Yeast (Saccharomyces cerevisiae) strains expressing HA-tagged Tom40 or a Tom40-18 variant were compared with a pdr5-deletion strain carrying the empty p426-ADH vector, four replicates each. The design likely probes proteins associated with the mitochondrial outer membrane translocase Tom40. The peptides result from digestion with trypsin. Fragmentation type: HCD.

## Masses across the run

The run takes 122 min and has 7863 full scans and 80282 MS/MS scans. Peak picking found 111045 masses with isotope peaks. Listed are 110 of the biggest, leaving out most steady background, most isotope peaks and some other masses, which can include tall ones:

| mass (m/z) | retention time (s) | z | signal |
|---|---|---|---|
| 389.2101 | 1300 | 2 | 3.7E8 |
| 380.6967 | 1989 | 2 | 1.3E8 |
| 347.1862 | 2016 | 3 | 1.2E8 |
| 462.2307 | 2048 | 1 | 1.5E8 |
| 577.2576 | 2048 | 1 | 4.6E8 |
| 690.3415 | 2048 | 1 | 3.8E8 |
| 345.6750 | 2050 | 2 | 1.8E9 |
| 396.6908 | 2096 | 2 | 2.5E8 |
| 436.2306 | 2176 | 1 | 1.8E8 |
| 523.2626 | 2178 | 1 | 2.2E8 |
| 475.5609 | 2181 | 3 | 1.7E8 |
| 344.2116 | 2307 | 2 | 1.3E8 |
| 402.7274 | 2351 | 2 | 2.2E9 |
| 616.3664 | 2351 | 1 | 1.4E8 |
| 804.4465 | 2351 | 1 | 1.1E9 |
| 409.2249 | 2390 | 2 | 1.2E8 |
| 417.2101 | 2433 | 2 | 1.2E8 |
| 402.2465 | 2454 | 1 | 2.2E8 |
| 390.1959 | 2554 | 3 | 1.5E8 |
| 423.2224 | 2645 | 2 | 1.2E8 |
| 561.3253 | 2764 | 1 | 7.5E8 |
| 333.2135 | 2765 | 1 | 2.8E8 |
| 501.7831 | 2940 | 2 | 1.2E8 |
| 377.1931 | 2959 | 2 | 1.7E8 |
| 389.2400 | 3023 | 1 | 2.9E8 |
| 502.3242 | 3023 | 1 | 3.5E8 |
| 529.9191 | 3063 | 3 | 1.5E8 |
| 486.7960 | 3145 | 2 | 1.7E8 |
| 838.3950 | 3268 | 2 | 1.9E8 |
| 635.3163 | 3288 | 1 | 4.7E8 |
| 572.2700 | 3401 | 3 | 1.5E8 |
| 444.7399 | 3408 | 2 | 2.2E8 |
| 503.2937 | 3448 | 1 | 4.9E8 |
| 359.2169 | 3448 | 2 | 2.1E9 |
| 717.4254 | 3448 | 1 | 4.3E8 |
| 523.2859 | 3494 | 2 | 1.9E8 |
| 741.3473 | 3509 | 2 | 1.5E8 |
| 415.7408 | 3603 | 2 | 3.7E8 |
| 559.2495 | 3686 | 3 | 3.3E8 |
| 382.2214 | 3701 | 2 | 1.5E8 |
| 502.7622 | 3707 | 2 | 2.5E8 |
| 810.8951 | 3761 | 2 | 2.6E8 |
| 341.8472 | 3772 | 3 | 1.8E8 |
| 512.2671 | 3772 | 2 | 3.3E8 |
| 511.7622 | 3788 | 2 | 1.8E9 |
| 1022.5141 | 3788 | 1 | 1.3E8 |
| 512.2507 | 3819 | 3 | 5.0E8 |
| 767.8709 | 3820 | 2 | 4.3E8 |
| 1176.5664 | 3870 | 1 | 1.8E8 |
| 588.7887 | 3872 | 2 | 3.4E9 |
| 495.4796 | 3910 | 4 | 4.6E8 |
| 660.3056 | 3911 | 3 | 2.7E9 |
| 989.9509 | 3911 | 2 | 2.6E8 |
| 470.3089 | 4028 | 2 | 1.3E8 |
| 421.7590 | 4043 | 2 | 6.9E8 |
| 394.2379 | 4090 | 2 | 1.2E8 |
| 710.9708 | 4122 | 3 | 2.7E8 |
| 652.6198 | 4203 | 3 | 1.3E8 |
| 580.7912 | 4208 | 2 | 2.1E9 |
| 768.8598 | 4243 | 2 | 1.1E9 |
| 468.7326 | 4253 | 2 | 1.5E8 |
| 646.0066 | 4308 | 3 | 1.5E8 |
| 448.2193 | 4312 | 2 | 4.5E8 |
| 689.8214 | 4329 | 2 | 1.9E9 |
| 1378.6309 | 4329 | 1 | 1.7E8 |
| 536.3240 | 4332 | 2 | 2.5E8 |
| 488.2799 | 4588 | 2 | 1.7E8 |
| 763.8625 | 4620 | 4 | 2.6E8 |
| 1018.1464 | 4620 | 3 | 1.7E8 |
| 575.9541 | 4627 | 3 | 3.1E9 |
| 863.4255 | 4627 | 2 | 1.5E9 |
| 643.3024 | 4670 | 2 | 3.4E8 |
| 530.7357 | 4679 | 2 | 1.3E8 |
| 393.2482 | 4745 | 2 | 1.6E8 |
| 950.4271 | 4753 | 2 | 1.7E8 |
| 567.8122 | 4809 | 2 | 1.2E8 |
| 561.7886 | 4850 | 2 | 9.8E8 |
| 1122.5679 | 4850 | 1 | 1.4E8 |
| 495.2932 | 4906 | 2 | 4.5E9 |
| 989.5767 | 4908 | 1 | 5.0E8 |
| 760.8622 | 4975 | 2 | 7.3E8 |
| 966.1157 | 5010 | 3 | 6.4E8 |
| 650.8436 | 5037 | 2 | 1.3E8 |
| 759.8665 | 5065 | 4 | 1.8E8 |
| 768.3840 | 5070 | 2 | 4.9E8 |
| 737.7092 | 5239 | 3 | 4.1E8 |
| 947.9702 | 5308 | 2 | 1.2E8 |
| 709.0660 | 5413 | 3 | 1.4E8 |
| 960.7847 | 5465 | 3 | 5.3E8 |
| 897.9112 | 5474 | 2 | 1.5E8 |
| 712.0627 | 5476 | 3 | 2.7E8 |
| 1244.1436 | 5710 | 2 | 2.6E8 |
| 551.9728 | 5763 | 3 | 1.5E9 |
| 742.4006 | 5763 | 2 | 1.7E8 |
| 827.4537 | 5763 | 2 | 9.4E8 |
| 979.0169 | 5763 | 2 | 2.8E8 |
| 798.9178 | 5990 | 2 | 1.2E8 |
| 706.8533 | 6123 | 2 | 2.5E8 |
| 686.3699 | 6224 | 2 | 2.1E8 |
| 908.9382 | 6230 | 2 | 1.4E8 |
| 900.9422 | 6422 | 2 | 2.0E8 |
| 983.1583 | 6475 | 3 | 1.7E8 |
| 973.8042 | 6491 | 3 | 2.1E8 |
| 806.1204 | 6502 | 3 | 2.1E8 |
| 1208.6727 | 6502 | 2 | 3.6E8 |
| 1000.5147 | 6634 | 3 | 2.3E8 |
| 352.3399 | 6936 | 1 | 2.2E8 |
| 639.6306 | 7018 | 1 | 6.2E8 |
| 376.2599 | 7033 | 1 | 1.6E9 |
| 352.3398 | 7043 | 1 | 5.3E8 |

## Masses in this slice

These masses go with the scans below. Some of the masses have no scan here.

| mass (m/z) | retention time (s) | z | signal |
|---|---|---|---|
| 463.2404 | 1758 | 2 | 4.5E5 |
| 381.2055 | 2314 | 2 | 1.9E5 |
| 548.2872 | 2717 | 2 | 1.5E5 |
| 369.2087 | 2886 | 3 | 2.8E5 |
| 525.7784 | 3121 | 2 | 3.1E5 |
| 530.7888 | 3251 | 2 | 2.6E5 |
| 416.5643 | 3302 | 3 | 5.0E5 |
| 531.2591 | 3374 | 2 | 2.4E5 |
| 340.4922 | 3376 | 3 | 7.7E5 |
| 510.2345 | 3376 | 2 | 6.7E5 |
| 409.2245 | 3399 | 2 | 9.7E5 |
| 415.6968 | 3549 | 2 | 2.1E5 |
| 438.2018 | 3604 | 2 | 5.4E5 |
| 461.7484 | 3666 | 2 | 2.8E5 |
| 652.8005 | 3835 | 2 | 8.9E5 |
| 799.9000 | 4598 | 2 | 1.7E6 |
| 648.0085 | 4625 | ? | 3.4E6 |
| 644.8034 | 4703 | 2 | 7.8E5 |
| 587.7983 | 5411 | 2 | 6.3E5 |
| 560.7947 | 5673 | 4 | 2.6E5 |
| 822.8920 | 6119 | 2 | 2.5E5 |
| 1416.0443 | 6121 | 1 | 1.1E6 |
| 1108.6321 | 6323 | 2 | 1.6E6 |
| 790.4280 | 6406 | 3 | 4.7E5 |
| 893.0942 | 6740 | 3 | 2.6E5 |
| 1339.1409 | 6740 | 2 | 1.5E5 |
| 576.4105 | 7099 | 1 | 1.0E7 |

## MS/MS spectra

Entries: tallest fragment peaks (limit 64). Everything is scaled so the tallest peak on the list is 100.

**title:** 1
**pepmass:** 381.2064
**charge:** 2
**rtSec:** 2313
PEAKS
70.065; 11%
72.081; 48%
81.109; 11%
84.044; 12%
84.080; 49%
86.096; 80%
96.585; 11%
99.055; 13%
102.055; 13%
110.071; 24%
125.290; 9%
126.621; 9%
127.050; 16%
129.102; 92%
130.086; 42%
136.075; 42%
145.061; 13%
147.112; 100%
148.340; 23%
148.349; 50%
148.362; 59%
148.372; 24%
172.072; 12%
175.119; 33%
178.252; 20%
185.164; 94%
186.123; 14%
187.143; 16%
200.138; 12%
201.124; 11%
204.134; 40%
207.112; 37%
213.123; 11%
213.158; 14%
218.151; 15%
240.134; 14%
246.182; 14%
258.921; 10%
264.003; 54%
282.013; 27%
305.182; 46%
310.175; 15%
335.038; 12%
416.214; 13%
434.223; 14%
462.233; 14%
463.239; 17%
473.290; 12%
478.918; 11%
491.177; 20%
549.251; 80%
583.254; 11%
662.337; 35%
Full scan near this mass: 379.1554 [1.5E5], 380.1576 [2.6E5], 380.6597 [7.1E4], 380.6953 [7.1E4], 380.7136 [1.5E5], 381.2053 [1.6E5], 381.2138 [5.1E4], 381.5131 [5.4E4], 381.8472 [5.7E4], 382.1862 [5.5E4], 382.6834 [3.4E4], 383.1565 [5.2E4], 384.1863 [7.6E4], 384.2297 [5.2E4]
Putative IDs:
1) VIDETGK, 0.99
Identified fragments: immonium V at 72.081; immonium E-H2O at 84.044; immonium K-NH3 at 84.080; immonium L/I at 86.096; immonium E at 102.055; y1-H2O at 129.102; y1-NH3 at 130.086; y1 at 147.112; a2 at 185.164; y2-H2O at 186.123; y2 at 204.134; b2 at 213.158; y3 at 305.182; b3-H2O at 310.175; y4-H2O at 416.214; y4 at 434.223; y5 at 549.251; y6 at 662.337

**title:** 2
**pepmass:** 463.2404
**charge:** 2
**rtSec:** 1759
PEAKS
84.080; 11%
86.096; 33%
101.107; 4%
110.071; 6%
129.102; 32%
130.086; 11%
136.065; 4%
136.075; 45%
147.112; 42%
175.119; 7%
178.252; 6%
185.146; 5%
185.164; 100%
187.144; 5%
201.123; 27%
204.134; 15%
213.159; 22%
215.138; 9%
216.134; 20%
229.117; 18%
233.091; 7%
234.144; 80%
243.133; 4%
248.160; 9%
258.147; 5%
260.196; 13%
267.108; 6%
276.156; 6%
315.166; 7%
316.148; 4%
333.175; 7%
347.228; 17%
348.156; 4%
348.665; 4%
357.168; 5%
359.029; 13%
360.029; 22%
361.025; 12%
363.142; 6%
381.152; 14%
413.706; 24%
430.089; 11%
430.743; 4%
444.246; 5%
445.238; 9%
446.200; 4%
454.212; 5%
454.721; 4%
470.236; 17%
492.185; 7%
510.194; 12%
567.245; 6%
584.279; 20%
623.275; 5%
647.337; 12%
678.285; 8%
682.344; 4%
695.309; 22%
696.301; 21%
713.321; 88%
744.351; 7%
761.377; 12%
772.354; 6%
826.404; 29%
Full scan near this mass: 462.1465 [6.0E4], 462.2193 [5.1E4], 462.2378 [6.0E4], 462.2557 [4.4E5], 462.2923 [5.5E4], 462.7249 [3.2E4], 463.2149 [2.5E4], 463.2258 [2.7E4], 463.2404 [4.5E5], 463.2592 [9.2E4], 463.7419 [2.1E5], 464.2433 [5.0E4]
Putative IDs:
1) VIENHEGK, 0.99
Identified fragments: immonium K-NH3 at 84.080; immonium L/I at 86.096; immonium K at 101.107; immonium H at 110.071; y1-H2O at 129.102; y1-NH3 at 130.086; y1 at 147.112; a2 at 185.164; y2 at 204.134; b2 at 213.159; int. IE-CO at 215.138; int. IE at 243.133; int. HE at 267.108; y3-H2O at 315.166; y3-NH3 at 316.148; y3 at 333.175; y6-H2O++ at 348.156; y6++ at 357.168; int. ENH-H2O at 363.142; int. ENH at 381.152; y7++ at 413.706; precursor-NH3++ at 454.721; y4 at 470.236; int. ENHE at 510.194; y5-NH3 at 567.245; y5 at 584.279; y6-H2O at 695.309; y6-NH3 at 696.301; y6 at 713.321; y7 at 826.404

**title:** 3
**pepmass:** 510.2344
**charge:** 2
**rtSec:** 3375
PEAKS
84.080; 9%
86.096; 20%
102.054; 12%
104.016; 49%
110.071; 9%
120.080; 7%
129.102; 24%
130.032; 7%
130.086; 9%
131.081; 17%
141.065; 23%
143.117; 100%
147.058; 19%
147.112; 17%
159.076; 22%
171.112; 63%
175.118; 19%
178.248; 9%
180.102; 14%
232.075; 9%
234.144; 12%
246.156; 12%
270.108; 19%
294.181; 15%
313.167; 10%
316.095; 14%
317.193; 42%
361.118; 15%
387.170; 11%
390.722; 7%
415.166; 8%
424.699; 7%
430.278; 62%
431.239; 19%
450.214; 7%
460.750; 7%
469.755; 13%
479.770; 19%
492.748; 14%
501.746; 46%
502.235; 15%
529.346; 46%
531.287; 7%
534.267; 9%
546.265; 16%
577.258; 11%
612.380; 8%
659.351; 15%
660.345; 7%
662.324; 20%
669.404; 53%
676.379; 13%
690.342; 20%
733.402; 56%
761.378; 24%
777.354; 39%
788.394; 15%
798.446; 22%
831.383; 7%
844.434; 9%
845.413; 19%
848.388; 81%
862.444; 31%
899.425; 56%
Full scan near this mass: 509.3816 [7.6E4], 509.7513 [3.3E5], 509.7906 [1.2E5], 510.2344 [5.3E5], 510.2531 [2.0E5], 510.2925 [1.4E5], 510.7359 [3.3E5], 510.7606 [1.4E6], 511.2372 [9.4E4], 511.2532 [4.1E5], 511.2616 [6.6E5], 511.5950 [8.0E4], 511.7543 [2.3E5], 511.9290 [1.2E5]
Putative IDs:
1) C[+71.0371]GEIDHFK, 0.90
Identified fragments: immonium K-NH3 at 84.080; immonium L/I at 86.096; immonium E at 102.054; immonium H at 110.071; immonium F at 120.080; y1-H2O at 129.102; y1-NH3 at 130.086; a1 at 147.058; y1 at 147.112; b2 at 232.075; y2 at 294.181; b3 at 361.118; y3 at 431.239; y4 at 546.265; y5 at 659.351; y6 at 788.394; y7 at 845.413

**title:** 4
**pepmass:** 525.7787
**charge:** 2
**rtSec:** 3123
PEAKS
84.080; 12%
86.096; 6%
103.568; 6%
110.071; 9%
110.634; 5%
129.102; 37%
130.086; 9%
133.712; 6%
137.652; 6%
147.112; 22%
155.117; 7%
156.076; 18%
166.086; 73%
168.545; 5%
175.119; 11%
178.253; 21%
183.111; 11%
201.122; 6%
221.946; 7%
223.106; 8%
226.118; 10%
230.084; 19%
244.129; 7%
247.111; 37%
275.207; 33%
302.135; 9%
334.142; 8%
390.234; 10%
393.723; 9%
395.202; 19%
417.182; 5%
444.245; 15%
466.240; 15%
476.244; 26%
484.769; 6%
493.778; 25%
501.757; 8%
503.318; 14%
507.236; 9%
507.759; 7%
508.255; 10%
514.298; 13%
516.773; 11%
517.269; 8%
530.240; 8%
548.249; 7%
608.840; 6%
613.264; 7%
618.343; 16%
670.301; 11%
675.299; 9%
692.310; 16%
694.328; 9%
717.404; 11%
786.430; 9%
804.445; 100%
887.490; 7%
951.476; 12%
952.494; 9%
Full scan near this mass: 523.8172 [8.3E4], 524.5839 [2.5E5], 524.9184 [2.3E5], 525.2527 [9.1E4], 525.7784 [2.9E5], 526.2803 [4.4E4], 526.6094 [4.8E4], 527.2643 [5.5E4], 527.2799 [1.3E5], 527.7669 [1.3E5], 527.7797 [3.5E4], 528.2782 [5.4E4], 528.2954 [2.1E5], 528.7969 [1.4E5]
Putative IDs:
1) VM[Oxidation]SVDIDKK, 0.99
Identified fragments: immonium K-NH3 at 84.080; immonium L/I at 86.096; y1-H2O at 129.102; y1-NH3 at 130.086; y1 at 147.112; b2-CH4SO at 183.111; int. DK at 244.129; b2 at 247.111; y2 at 275.207; int. SVD at 302.135; b3 at 334.142; y3 at 390.234; y7-H2O++ at 393.723; y8-CH4SO++ at 444.245; y8++ at 476.244; precursor-CH4SO++ at 493.778; y4 at 503.318; precursor-H2O++ at 516.773; precursor-NH3++ at 517.269; y5 at 618.343; y7-H2O at 786.430; y7 at 804.445; y8 at 951.476

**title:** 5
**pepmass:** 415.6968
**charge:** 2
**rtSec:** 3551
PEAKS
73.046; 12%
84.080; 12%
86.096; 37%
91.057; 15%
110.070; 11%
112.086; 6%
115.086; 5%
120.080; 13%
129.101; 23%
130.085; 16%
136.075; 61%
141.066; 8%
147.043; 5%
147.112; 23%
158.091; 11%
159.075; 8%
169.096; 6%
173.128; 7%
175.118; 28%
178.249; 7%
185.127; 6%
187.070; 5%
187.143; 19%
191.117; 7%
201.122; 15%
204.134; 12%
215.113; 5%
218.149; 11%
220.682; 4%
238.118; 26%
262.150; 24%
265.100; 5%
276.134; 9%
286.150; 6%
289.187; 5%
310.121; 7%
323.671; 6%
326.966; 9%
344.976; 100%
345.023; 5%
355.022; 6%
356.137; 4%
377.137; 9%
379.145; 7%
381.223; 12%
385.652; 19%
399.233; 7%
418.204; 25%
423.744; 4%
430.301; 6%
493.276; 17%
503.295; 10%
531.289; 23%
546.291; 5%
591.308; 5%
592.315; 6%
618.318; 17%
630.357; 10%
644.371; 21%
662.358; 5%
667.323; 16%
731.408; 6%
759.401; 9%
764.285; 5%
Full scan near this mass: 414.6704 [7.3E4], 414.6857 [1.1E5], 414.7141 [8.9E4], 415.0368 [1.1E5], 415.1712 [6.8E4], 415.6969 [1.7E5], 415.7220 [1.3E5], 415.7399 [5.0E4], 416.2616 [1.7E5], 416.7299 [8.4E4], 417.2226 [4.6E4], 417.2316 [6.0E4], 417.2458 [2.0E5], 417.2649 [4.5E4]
Putative IDs:
1) YC[+71.0371]GFAAK, 0.90
Identified fragments: immonium K-NH3 at 84.080; immonium F at 120.080; y1-H2O at 129.101; y1-NH3 at 130.085; immonium Y at 136.075; y1 at 147.112; y2-NH3 at 201.122; y2 at 218.149; int. GFA at 276.134; y3 at 289.187; a2 at 310.121; int. C[+71.0371]GF at 379.145; y5 at 493.276; y6 at 667.323

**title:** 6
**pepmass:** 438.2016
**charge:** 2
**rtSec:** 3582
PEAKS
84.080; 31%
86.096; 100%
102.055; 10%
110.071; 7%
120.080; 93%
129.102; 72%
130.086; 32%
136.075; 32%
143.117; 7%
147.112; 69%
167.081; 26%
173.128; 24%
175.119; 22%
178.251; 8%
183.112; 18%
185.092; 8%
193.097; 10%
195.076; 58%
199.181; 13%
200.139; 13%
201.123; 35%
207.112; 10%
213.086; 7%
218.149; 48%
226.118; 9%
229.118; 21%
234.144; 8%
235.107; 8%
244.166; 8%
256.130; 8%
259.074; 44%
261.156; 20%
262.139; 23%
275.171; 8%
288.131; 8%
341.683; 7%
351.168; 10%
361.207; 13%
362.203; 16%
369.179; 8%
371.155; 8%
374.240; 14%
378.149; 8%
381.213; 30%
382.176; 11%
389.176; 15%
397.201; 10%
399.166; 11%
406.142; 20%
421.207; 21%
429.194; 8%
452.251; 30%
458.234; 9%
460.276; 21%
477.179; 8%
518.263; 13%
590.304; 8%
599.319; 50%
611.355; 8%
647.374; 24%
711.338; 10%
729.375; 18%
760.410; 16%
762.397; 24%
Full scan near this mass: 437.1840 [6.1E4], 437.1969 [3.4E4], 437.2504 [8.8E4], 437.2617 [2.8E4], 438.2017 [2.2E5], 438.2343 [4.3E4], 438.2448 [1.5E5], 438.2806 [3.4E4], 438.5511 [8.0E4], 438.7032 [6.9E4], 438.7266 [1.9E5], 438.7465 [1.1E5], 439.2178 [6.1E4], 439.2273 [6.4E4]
Putative IDs:
1) EM[Oxidation]FAYAK, 0.99
Identified fragments: immonium K-NH3 at 84.080; a1 at 102.055; immonium F at 120.080; y1-H2O at 129.102; y1-NH3 at 130.086; immonium Y at 136.075; y1 at 147.112; y2-H2O at 200.139; y2-NH3 at 201.123; b2-CH4SO at 213.086; y2 at 218.149; b2-H2O at 259.074; y3 at 381.213; int. FAY at 382.176; b3-H2O at 406.142; precursor-H2O++ at 429.194; y4 at 452.251; b4-H2O at 477.179; y5 at 599.319

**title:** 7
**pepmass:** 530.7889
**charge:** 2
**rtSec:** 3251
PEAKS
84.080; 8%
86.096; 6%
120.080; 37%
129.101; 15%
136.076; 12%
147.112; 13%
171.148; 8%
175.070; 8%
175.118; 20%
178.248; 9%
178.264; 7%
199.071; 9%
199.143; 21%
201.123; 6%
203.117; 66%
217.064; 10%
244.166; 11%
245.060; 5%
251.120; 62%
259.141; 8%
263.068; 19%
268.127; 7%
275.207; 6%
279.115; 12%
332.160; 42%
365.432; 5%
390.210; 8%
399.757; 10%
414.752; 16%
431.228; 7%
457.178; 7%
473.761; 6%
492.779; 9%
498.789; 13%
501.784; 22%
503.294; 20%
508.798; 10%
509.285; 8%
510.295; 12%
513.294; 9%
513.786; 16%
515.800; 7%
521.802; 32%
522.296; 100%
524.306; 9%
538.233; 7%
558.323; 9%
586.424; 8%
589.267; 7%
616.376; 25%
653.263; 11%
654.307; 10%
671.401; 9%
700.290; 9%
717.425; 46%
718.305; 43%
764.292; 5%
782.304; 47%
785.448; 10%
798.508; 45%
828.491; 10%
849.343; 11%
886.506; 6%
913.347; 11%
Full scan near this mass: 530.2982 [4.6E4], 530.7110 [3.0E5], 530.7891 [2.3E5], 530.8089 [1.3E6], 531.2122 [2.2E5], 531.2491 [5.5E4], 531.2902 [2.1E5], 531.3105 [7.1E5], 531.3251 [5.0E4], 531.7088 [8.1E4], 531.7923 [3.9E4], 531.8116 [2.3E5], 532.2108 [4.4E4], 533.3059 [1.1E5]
Putative IDs:
1) M[Oxidation]DPDVLVKK, 0.90
Identified fragments: immonium K-NH3 at 84.080; immonium L/I at 86.096; y1-H2O at 129.101; y1 at 147.112; b2-CH4SO at 199.071; b2-H2O at 245.060; b2 at 263.068; y2 at 275.207; y7++ at 399.757; precursor-CH4SO++ at 498.789; y5 at 586.424; y7 at 798.508

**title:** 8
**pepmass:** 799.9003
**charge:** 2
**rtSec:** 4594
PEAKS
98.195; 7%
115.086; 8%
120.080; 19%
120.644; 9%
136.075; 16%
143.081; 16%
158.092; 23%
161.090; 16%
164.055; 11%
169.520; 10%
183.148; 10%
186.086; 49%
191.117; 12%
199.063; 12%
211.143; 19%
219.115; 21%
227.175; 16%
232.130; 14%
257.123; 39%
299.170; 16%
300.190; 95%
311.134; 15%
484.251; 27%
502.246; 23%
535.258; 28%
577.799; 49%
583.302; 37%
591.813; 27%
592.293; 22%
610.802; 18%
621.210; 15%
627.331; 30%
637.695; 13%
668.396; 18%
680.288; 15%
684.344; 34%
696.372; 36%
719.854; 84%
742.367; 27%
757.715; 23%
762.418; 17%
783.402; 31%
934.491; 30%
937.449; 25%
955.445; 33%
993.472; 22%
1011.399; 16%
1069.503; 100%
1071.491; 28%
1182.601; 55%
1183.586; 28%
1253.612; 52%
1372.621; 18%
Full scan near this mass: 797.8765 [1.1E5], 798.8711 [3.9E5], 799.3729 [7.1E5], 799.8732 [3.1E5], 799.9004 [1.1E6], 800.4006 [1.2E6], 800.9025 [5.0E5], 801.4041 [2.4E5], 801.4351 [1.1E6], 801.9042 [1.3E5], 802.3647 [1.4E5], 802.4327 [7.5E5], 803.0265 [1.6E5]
Putative IDs:
1) FAVQHISGDGGLANAAA, 0.99
Identified fragments: immonium F at 120.080; y2-H2O at 143.081; int. AN-CO at 158.092; y2 at 161.090; int. AN at 186.086; a2 at 191.117; b2 at 219.115; y3 at 232.130; int. ANA at 257.123; int. AVQ at 299.170; b11++ at 535.258; b5 at 583.302; b14++ at 684.344; b6 at 696.372; b15++ at 719.854; b7 at 783.402; b9-H2O at 937.449; b9 at 955.445; b11 at 1069.503; b12 at 1182.601; b13 at 1253.612

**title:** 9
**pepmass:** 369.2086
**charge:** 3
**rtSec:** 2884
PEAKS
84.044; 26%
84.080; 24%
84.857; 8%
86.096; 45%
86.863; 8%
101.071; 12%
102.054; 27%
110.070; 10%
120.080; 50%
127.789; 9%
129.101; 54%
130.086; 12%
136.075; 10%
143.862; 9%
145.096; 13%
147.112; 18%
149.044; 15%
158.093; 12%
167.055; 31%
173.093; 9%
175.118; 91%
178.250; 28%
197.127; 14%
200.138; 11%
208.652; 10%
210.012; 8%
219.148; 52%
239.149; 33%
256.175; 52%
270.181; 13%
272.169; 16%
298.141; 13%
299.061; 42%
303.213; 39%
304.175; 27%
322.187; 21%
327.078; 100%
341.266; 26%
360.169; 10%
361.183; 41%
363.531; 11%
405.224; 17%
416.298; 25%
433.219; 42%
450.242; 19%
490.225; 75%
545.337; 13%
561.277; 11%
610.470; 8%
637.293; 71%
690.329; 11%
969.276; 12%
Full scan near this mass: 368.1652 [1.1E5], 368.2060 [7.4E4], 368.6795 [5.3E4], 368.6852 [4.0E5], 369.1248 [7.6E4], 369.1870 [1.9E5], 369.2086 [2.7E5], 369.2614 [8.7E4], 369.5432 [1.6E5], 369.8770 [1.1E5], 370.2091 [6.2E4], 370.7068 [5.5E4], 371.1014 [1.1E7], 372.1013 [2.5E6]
Putative IDs:
1) RFEQELKR, 0.99
Identified fragments: immonium E-H2O at 84.044; immonium K-NH3 at 84.080; immonium L/I at 86.096; immonium Q at 101.071; immonium E at 102.054; immonium F at 120.080; y1-NH3 at 158.093; y1 at 175.118; y3-NH3++ at 200.138; y3++ at 208.652; y2 at 303.213; b2 at 304.175; precursor-NH3+++ at 363.531; a3 at 405.224; y3 at 416.298; b3 at 433.219; y4 at 545.337; b4 at 561.277

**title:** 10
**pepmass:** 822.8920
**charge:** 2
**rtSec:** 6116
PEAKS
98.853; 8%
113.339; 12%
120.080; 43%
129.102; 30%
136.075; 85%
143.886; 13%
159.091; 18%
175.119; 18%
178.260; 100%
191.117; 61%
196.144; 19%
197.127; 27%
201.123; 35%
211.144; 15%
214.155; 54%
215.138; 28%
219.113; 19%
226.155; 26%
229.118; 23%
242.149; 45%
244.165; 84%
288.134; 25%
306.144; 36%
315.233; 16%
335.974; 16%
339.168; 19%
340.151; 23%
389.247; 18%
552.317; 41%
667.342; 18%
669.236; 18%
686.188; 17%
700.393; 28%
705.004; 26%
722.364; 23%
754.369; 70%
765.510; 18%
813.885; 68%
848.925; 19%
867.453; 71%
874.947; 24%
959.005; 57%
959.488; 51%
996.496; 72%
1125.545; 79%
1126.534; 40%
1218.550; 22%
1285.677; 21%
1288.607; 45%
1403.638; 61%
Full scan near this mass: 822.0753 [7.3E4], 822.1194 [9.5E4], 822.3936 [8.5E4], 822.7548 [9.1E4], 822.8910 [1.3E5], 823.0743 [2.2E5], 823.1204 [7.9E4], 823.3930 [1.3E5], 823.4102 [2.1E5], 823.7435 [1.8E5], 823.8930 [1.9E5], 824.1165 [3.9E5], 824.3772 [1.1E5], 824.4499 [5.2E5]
Putative IDs:
1) QIDYEELSDYLTR, 0.99
Identified fragments: immonium Y at 136.075; y1 at 175.119; int. LT-H2O at 197.127; int. LS at 201.123; a2 at 214.155; int. LT at 215.138; int. ID at 229.118; b2 at 242.149; b3-H2O at 339.168; b3-NH3 at 340.151; y3 at 389.247; y4 at 552.317; y5 at 667.342; y6 at 754.369; precursor-H2O++ at 813.885; y7 at 867.453; y8 at 996.496; y9 at 1125.545; y10 at 1288.607; y11 at 1403.638

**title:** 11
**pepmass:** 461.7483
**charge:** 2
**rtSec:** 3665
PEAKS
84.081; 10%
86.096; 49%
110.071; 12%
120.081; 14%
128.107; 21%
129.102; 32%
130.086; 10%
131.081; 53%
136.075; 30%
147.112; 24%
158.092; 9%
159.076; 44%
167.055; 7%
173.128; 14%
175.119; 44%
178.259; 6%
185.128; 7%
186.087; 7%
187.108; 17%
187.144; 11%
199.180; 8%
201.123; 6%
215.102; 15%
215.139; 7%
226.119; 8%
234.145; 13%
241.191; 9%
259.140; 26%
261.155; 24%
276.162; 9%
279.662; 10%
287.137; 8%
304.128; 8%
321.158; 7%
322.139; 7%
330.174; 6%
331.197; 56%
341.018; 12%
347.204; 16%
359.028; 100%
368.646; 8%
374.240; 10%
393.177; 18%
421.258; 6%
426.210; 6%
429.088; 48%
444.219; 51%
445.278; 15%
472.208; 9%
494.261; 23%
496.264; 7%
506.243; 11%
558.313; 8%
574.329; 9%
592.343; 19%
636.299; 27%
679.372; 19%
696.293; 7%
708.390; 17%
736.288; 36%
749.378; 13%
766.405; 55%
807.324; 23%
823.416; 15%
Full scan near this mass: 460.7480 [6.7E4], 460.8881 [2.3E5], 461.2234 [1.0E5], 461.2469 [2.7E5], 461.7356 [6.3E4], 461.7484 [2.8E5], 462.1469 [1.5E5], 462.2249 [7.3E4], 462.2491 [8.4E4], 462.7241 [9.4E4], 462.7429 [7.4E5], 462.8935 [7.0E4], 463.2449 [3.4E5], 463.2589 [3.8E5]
Putative IDs:
1) VDTLYPSK, 0.99
Identified fragments: immonium K-NH3 at 84.081; immonium L/I at 86.096; y1-H2O at 129.102; y1-NH3 at 130.086; immonium Y at 136.075; y1 at 147.112; a2 at 187.108; b2 at 215.102; y2 at 234.145; y3 at 331.197; y4 at 494.261; y6 at 708.390; y7 at 823.416
Apparently also in the isolation window: SASSFAINK, 2+, precursor 462.74. Ions: b2 at 159.076; y2 at 261.155; y3 at 374.240; y4 at 445.278; y5 at 592.343; y6 at 679.372; y7 at 766.405

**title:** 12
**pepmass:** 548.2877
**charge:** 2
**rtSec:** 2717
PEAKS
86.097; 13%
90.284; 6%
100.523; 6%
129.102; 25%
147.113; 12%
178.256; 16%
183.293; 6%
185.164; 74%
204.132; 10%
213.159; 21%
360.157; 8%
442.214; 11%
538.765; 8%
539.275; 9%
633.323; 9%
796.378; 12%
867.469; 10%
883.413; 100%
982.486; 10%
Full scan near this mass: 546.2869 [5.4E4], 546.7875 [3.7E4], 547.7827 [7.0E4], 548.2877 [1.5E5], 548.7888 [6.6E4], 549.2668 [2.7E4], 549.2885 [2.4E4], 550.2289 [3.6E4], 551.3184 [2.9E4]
Putative IDs:
1) LVSYDNEKK, 0.99
Identified fragments: immonium L/I at 86.097; y1-H2O at 129.102; y1 at 147.113; a2 at 185.164; b2 at 213.159; y7++ at 442.214; precursor-H2O++ at 539.275; y5 at 633.323; y6 at 796.378; y7 at 883.413; y8 at 982.486

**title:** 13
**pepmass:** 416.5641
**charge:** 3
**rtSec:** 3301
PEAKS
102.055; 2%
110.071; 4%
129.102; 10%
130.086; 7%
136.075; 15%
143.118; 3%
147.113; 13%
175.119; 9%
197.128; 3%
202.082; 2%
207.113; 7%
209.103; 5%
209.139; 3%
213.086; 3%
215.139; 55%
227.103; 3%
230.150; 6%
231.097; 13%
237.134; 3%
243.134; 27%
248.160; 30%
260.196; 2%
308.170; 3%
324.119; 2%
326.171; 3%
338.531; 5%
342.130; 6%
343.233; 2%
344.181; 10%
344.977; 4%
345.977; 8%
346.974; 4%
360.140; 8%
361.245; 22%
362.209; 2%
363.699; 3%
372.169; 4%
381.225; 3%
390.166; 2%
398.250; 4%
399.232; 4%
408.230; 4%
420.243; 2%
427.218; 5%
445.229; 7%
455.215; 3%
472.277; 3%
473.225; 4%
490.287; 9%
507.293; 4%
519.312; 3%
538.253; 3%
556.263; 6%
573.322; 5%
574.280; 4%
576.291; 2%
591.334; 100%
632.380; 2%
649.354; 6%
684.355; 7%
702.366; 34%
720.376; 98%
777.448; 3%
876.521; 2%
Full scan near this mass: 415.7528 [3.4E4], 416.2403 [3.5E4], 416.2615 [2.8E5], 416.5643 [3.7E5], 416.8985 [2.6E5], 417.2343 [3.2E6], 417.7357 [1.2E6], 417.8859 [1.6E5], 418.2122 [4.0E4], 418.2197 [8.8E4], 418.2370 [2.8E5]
Putative IDs:
1) YAHVKPEYLK, 0.90
Identified fragments: immonium E at 102.055; immonium H at 110.071; y1-H2O at 129.102; y1-NH3 at 130.086; immonium Y at 136.075; y1 at 147.113; a2 at 207.113; y2 at 260.196; y8+++ at 338.531; y9+++ at 362.209; b3 at 372.169; y8++ at 507.293; y5 at 649.354; y6 at 777.448; y7 at 876.521

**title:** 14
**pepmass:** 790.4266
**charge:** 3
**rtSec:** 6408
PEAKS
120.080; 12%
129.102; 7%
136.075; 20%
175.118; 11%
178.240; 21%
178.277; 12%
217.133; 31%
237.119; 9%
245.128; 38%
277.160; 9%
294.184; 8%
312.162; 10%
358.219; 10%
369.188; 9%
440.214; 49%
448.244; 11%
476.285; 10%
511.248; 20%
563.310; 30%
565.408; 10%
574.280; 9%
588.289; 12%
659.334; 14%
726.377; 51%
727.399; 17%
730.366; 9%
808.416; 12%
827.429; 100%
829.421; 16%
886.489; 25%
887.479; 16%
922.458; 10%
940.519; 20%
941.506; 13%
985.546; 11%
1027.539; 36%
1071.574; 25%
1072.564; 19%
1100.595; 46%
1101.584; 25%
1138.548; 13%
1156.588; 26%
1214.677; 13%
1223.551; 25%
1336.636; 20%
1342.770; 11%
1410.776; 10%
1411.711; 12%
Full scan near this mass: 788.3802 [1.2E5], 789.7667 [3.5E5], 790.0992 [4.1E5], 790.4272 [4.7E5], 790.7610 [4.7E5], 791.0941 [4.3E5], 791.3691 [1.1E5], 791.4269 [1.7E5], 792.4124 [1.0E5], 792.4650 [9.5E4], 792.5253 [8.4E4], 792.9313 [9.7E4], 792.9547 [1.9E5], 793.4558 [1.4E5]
Putative IDs:
1) KPILLFDASDIESITYSSITR, 0.99
Identified fragments: immonium F at 120.080; immonium Y at 136.075; y1 at 175.118; y4 at 476.285; y5 at 563.310; b5 at 565.408; y6 at 726.377; y7 at 827.429; y8 at 940.519; y9 at 1027.539; y19++ at 1072.564; b10 at 1100.595; y10 at 1156.588

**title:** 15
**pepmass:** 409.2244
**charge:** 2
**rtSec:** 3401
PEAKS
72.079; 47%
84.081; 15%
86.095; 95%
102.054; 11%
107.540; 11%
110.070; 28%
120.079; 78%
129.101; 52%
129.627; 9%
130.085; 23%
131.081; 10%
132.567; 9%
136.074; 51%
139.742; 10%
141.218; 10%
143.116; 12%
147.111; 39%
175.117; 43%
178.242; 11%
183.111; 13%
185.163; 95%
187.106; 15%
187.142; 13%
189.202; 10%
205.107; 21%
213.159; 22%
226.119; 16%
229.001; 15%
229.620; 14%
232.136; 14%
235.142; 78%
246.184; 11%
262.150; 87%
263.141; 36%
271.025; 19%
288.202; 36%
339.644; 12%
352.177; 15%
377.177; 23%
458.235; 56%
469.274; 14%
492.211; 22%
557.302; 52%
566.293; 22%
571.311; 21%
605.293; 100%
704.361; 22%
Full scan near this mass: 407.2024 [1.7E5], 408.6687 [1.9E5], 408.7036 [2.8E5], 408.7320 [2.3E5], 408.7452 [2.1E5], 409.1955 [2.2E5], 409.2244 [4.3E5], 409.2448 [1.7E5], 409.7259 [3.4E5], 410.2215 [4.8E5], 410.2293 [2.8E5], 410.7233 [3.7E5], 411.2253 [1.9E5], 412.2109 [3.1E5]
Putative IDs:
1) IVIDDSR, 0.99
Identified fragments: immonium V at 72.079; immonium L/I at 86.095; y1 at 175.117; a2 at 185.163; b2 at 213.159; y2 at 262.150; y3 at 377.177; y4 at 492.211; y5 at 605.293; y6 at 704.361

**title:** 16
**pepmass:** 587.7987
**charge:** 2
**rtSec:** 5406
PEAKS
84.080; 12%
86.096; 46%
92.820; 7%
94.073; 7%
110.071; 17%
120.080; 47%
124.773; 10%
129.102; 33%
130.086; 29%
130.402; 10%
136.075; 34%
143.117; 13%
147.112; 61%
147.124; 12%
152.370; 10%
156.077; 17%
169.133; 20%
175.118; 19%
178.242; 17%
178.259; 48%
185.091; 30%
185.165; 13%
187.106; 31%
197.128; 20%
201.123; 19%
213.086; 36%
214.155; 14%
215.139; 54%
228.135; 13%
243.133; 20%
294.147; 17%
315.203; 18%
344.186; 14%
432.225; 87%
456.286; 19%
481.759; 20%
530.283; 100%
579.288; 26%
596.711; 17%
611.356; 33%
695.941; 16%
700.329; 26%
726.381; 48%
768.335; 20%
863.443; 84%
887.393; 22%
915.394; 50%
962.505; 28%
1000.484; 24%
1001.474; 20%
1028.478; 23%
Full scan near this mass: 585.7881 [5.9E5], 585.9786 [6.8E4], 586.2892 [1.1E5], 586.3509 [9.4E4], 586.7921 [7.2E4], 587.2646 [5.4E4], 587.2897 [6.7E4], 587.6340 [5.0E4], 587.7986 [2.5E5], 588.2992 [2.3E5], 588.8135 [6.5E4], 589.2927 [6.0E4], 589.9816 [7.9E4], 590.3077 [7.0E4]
Putative IDs:
1) DPVHDFGFLK, 0.99
Identified fragments: immonium K-NH3 at 84.080; immonium L/I at 86.096; immonium H at 110.071; immonium F at 120.080; y1-H2O at 129.102; y1-NH3 at 130.086; y1 at 147.112; int. PV-CO at 169.133; a2 at 185.091; int. PV at 197.128; b2 at 213.086; b3-H2O at 294.147; y7++ at 432.225; y8++ at 481.759; y9++ at 530.283; precursor-NH3++ at 579.288; y5 at 611.356; y6 at 726.381; b7 at 768.335; y7 at 863.443; b8 at 915.394; y8 at 962.505; a9 at 1000.484; b9 at 1028.478

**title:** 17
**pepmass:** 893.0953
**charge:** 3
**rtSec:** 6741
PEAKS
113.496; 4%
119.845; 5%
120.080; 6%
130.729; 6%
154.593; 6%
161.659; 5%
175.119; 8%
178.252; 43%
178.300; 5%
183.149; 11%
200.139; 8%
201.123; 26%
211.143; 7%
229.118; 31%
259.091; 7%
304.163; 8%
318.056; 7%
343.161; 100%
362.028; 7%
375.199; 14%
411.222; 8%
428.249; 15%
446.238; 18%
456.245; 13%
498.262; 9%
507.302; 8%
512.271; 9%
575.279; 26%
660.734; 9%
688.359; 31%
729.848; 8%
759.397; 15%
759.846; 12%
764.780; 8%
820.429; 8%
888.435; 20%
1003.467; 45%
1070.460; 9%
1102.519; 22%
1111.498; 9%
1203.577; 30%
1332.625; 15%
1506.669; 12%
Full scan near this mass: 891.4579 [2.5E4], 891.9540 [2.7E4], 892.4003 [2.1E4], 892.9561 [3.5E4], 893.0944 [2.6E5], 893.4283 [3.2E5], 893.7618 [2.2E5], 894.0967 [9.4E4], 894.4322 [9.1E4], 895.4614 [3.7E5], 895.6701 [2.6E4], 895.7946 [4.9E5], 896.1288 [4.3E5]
Putative IDs:
1) DINIPIAESFAC[+71.0371]ETVDEALEAAER, 0.90
Identified fragments: immonium F at 120.080; y1 at 175.119; int. IP-CO at 183.149; a2 at 201.123; int. IP at 211.143; b2 at 229.118; y2 at 304.163; b3 at 343.161; y3 at 375.199; int. PIAE at 411.222; a4 at 428.249; y4 at 446.238; b4 at 456.245; y5 at 575.279; y6 at 688.359; y7 at 759.397; y8 at 888.435; y9 at 1003.467; y10 at 1102.519; y20++ at 1111.498; y11 at 1203.577; y12 at 1332.625; y13 at 1506.669

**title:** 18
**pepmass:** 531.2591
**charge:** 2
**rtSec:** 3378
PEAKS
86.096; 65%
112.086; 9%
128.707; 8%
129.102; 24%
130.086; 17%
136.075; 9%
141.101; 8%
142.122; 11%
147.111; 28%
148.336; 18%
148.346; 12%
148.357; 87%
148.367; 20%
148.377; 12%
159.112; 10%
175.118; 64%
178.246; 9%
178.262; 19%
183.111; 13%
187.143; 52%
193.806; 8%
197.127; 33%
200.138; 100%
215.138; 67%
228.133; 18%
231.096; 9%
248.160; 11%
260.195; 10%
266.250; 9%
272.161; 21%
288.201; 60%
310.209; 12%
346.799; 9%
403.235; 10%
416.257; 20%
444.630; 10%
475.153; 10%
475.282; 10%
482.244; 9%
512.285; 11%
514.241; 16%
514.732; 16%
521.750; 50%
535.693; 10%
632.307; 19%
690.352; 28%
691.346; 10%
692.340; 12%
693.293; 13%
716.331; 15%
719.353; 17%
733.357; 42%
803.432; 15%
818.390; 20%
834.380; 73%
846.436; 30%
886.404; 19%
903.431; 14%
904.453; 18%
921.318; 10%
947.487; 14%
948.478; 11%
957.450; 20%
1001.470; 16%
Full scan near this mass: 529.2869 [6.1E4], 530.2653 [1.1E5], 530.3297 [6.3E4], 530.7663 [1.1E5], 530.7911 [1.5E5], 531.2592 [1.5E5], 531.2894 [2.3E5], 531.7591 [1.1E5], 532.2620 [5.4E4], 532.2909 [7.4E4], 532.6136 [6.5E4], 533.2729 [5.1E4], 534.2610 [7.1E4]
Putative IDs:
1) NIDDENITK, 0.99
Identified fragments: immonium L/I at 86.096; y1-H2O at 129.102; y1-NH3 at 130.086; y1 at 147.111; a2 at 200.138; b2 at 228.133; y2 at 248.160; y4 at 475.282; y6 at 719.353; y7 at 834.380

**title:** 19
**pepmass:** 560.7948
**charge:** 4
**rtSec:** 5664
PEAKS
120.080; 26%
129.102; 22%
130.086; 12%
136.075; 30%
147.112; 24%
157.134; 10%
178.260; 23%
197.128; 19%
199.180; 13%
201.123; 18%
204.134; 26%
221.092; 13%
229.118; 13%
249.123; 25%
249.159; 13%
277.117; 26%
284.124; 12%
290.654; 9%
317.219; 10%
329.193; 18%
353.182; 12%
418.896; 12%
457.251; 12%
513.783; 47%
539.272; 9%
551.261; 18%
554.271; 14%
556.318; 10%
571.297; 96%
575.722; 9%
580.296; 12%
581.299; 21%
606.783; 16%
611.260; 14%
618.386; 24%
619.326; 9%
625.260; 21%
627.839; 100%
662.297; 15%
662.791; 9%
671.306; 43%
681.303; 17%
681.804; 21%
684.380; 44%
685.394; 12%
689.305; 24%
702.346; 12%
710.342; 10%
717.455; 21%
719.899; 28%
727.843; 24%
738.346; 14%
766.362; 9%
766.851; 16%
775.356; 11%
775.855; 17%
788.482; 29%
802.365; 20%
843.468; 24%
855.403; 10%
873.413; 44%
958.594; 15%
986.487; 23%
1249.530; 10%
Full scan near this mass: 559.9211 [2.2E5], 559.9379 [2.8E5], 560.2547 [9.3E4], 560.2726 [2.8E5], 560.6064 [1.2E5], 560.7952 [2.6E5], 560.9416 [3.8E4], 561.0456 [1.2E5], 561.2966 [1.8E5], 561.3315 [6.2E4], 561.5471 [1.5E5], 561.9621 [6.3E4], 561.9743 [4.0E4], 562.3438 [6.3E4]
Putative IDs:
1) TTFHDSLALLDNFHSLRPR, 0.90
Identified fragments: immonium F at 120.080; y10+++ at 418.896; y8++ at 513.783; y9++ at 571.297; y10-NH3++ at 619.326; y10++ at 627.839; y11++ at 684.380; y12++ at 719.899; b8-H2O at 855.403; b8 at 873.413; b9 at 986.487

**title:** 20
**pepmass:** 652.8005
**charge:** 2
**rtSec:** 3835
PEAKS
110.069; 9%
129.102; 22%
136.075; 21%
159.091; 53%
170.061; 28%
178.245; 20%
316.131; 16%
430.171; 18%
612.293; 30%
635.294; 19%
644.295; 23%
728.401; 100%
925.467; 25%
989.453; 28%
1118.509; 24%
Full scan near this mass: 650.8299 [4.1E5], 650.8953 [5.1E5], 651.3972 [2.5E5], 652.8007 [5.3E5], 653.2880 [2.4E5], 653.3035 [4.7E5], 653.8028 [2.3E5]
Putative IDs:
1) WENM[Oxidation]PNLEQK, 0.90
Identified fragments: y1-H2O at 129.102; immonium W at 159.091; b2 at 316.131; b3 at 430.171; precursor-NH3++ at 644.295; y6 at 728.401; y8-CH4SO at 925.467; y8 at 989.453; y9 at 1118.509

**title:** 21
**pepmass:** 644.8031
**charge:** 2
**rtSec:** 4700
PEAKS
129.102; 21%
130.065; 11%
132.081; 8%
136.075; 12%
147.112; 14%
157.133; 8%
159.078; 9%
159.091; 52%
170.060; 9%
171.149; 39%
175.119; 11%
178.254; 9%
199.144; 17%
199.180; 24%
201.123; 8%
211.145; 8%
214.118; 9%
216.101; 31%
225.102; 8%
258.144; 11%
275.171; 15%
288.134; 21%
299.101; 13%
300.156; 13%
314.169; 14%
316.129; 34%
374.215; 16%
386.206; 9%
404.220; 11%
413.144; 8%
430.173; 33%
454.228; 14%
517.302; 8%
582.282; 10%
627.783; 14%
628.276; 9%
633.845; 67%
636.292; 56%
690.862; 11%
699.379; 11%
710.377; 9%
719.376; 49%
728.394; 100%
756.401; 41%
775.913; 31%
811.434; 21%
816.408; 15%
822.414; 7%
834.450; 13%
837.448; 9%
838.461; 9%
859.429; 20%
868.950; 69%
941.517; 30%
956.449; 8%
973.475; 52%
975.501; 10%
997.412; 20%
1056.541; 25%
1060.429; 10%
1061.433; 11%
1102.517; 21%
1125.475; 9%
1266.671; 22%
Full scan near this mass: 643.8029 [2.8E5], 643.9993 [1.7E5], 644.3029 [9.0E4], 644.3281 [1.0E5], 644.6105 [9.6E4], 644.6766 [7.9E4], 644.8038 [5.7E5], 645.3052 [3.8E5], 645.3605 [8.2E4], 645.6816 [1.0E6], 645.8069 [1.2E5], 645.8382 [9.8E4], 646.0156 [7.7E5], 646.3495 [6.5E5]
Relative to scan 20, the neutral mass is about 15.99 Da lighter. Shared peaks include that scan's b2, b3 and y6. Moved by the same mass: scan 20's y8 to 973.475, y9 to 1102.517.
Putative IDs:
1) WENMPNLEQK, 0.99
Identified fragments: y1-H2O at 129.102; y1 at 147.112; immonium W at 159.091; y2-NH3 at 258.144; y2 at 275.171; a2 at 288.134; b2 at 316.129; y3-H2O at 386.206; y3 at 404.220; b3-NH3 at 413.144; b3 at 430.173; int. PNLE at 454.228; y4 at 517.302; precursor-NH3++ at 636.292; y6-H2O at 710.377; y6 at 728.394; y7 at 859.429; y8-NH3 at 956.449; y8 at 973.475; b8-NH3 at 997.412; y9 at 1102.517; b9-NH3 at 1125.475

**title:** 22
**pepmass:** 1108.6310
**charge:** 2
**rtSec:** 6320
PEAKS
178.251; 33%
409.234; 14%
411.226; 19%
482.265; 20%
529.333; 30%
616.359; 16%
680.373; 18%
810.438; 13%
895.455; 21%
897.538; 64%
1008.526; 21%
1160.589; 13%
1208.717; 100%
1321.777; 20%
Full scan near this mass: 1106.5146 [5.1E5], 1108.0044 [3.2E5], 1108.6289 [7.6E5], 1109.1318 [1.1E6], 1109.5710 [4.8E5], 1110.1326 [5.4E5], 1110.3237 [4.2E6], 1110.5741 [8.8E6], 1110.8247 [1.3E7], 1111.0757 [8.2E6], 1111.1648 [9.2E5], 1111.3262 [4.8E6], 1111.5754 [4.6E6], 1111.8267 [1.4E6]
Putative IDs: no reliable match

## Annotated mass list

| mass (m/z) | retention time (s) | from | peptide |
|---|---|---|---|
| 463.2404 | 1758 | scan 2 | VIENHEGK |
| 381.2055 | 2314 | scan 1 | VIDETGK |
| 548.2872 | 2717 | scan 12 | LVSYDNEKK |
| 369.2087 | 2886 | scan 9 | RFEQELKR |
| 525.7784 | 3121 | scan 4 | VM[Oxidation]SVDIDKK |
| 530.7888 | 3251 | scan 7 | M[Oxidation]DPDVLVKK |
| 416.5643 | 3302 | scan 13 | YAHVKPEYLK |
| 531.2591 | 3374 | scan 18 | NIDDENITK |
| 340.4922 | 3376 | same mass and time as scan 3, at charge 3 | C[+71.0371]GEIDHFK |
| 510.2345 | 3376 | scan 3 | C[+71.0371]GEIDHFK |
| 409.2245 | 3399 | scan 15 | IVIDDSR |
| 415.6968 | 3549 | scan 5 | YC[+71.0371]GFAAK |
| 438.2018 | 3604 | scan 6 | EM[Oxidation]FAYAK |
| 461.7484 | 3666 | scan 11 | VDTLYPSK |
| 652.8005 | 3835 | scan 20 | WENM[Oxidation]PNLEQK |
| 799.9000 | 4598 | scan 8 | FAVQHISGDGGLANAAA |
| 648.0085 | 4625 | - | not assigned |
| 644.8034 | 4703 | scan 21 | WENMPNLEQK |
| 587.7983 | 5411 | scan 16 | DPVHDFGFLK |
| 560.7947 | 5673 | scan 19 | TTFHDSLALLDNFHSLRPR |
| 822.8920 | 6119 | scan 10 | QIDYEELSDYLTR |
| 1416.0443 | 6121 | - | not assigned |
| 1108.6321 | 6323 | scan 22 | not assigned |
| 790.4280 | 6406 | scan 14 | KPILLFDASDIESITYSSITR |
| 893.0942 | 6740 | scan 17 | DINIPIAESFAC[+71.0371]ETVDEALEAAER |
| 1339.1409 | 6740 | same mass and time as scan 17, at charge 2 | DINIPIAESFAC[+71.0371]ETVDEALEAAER |
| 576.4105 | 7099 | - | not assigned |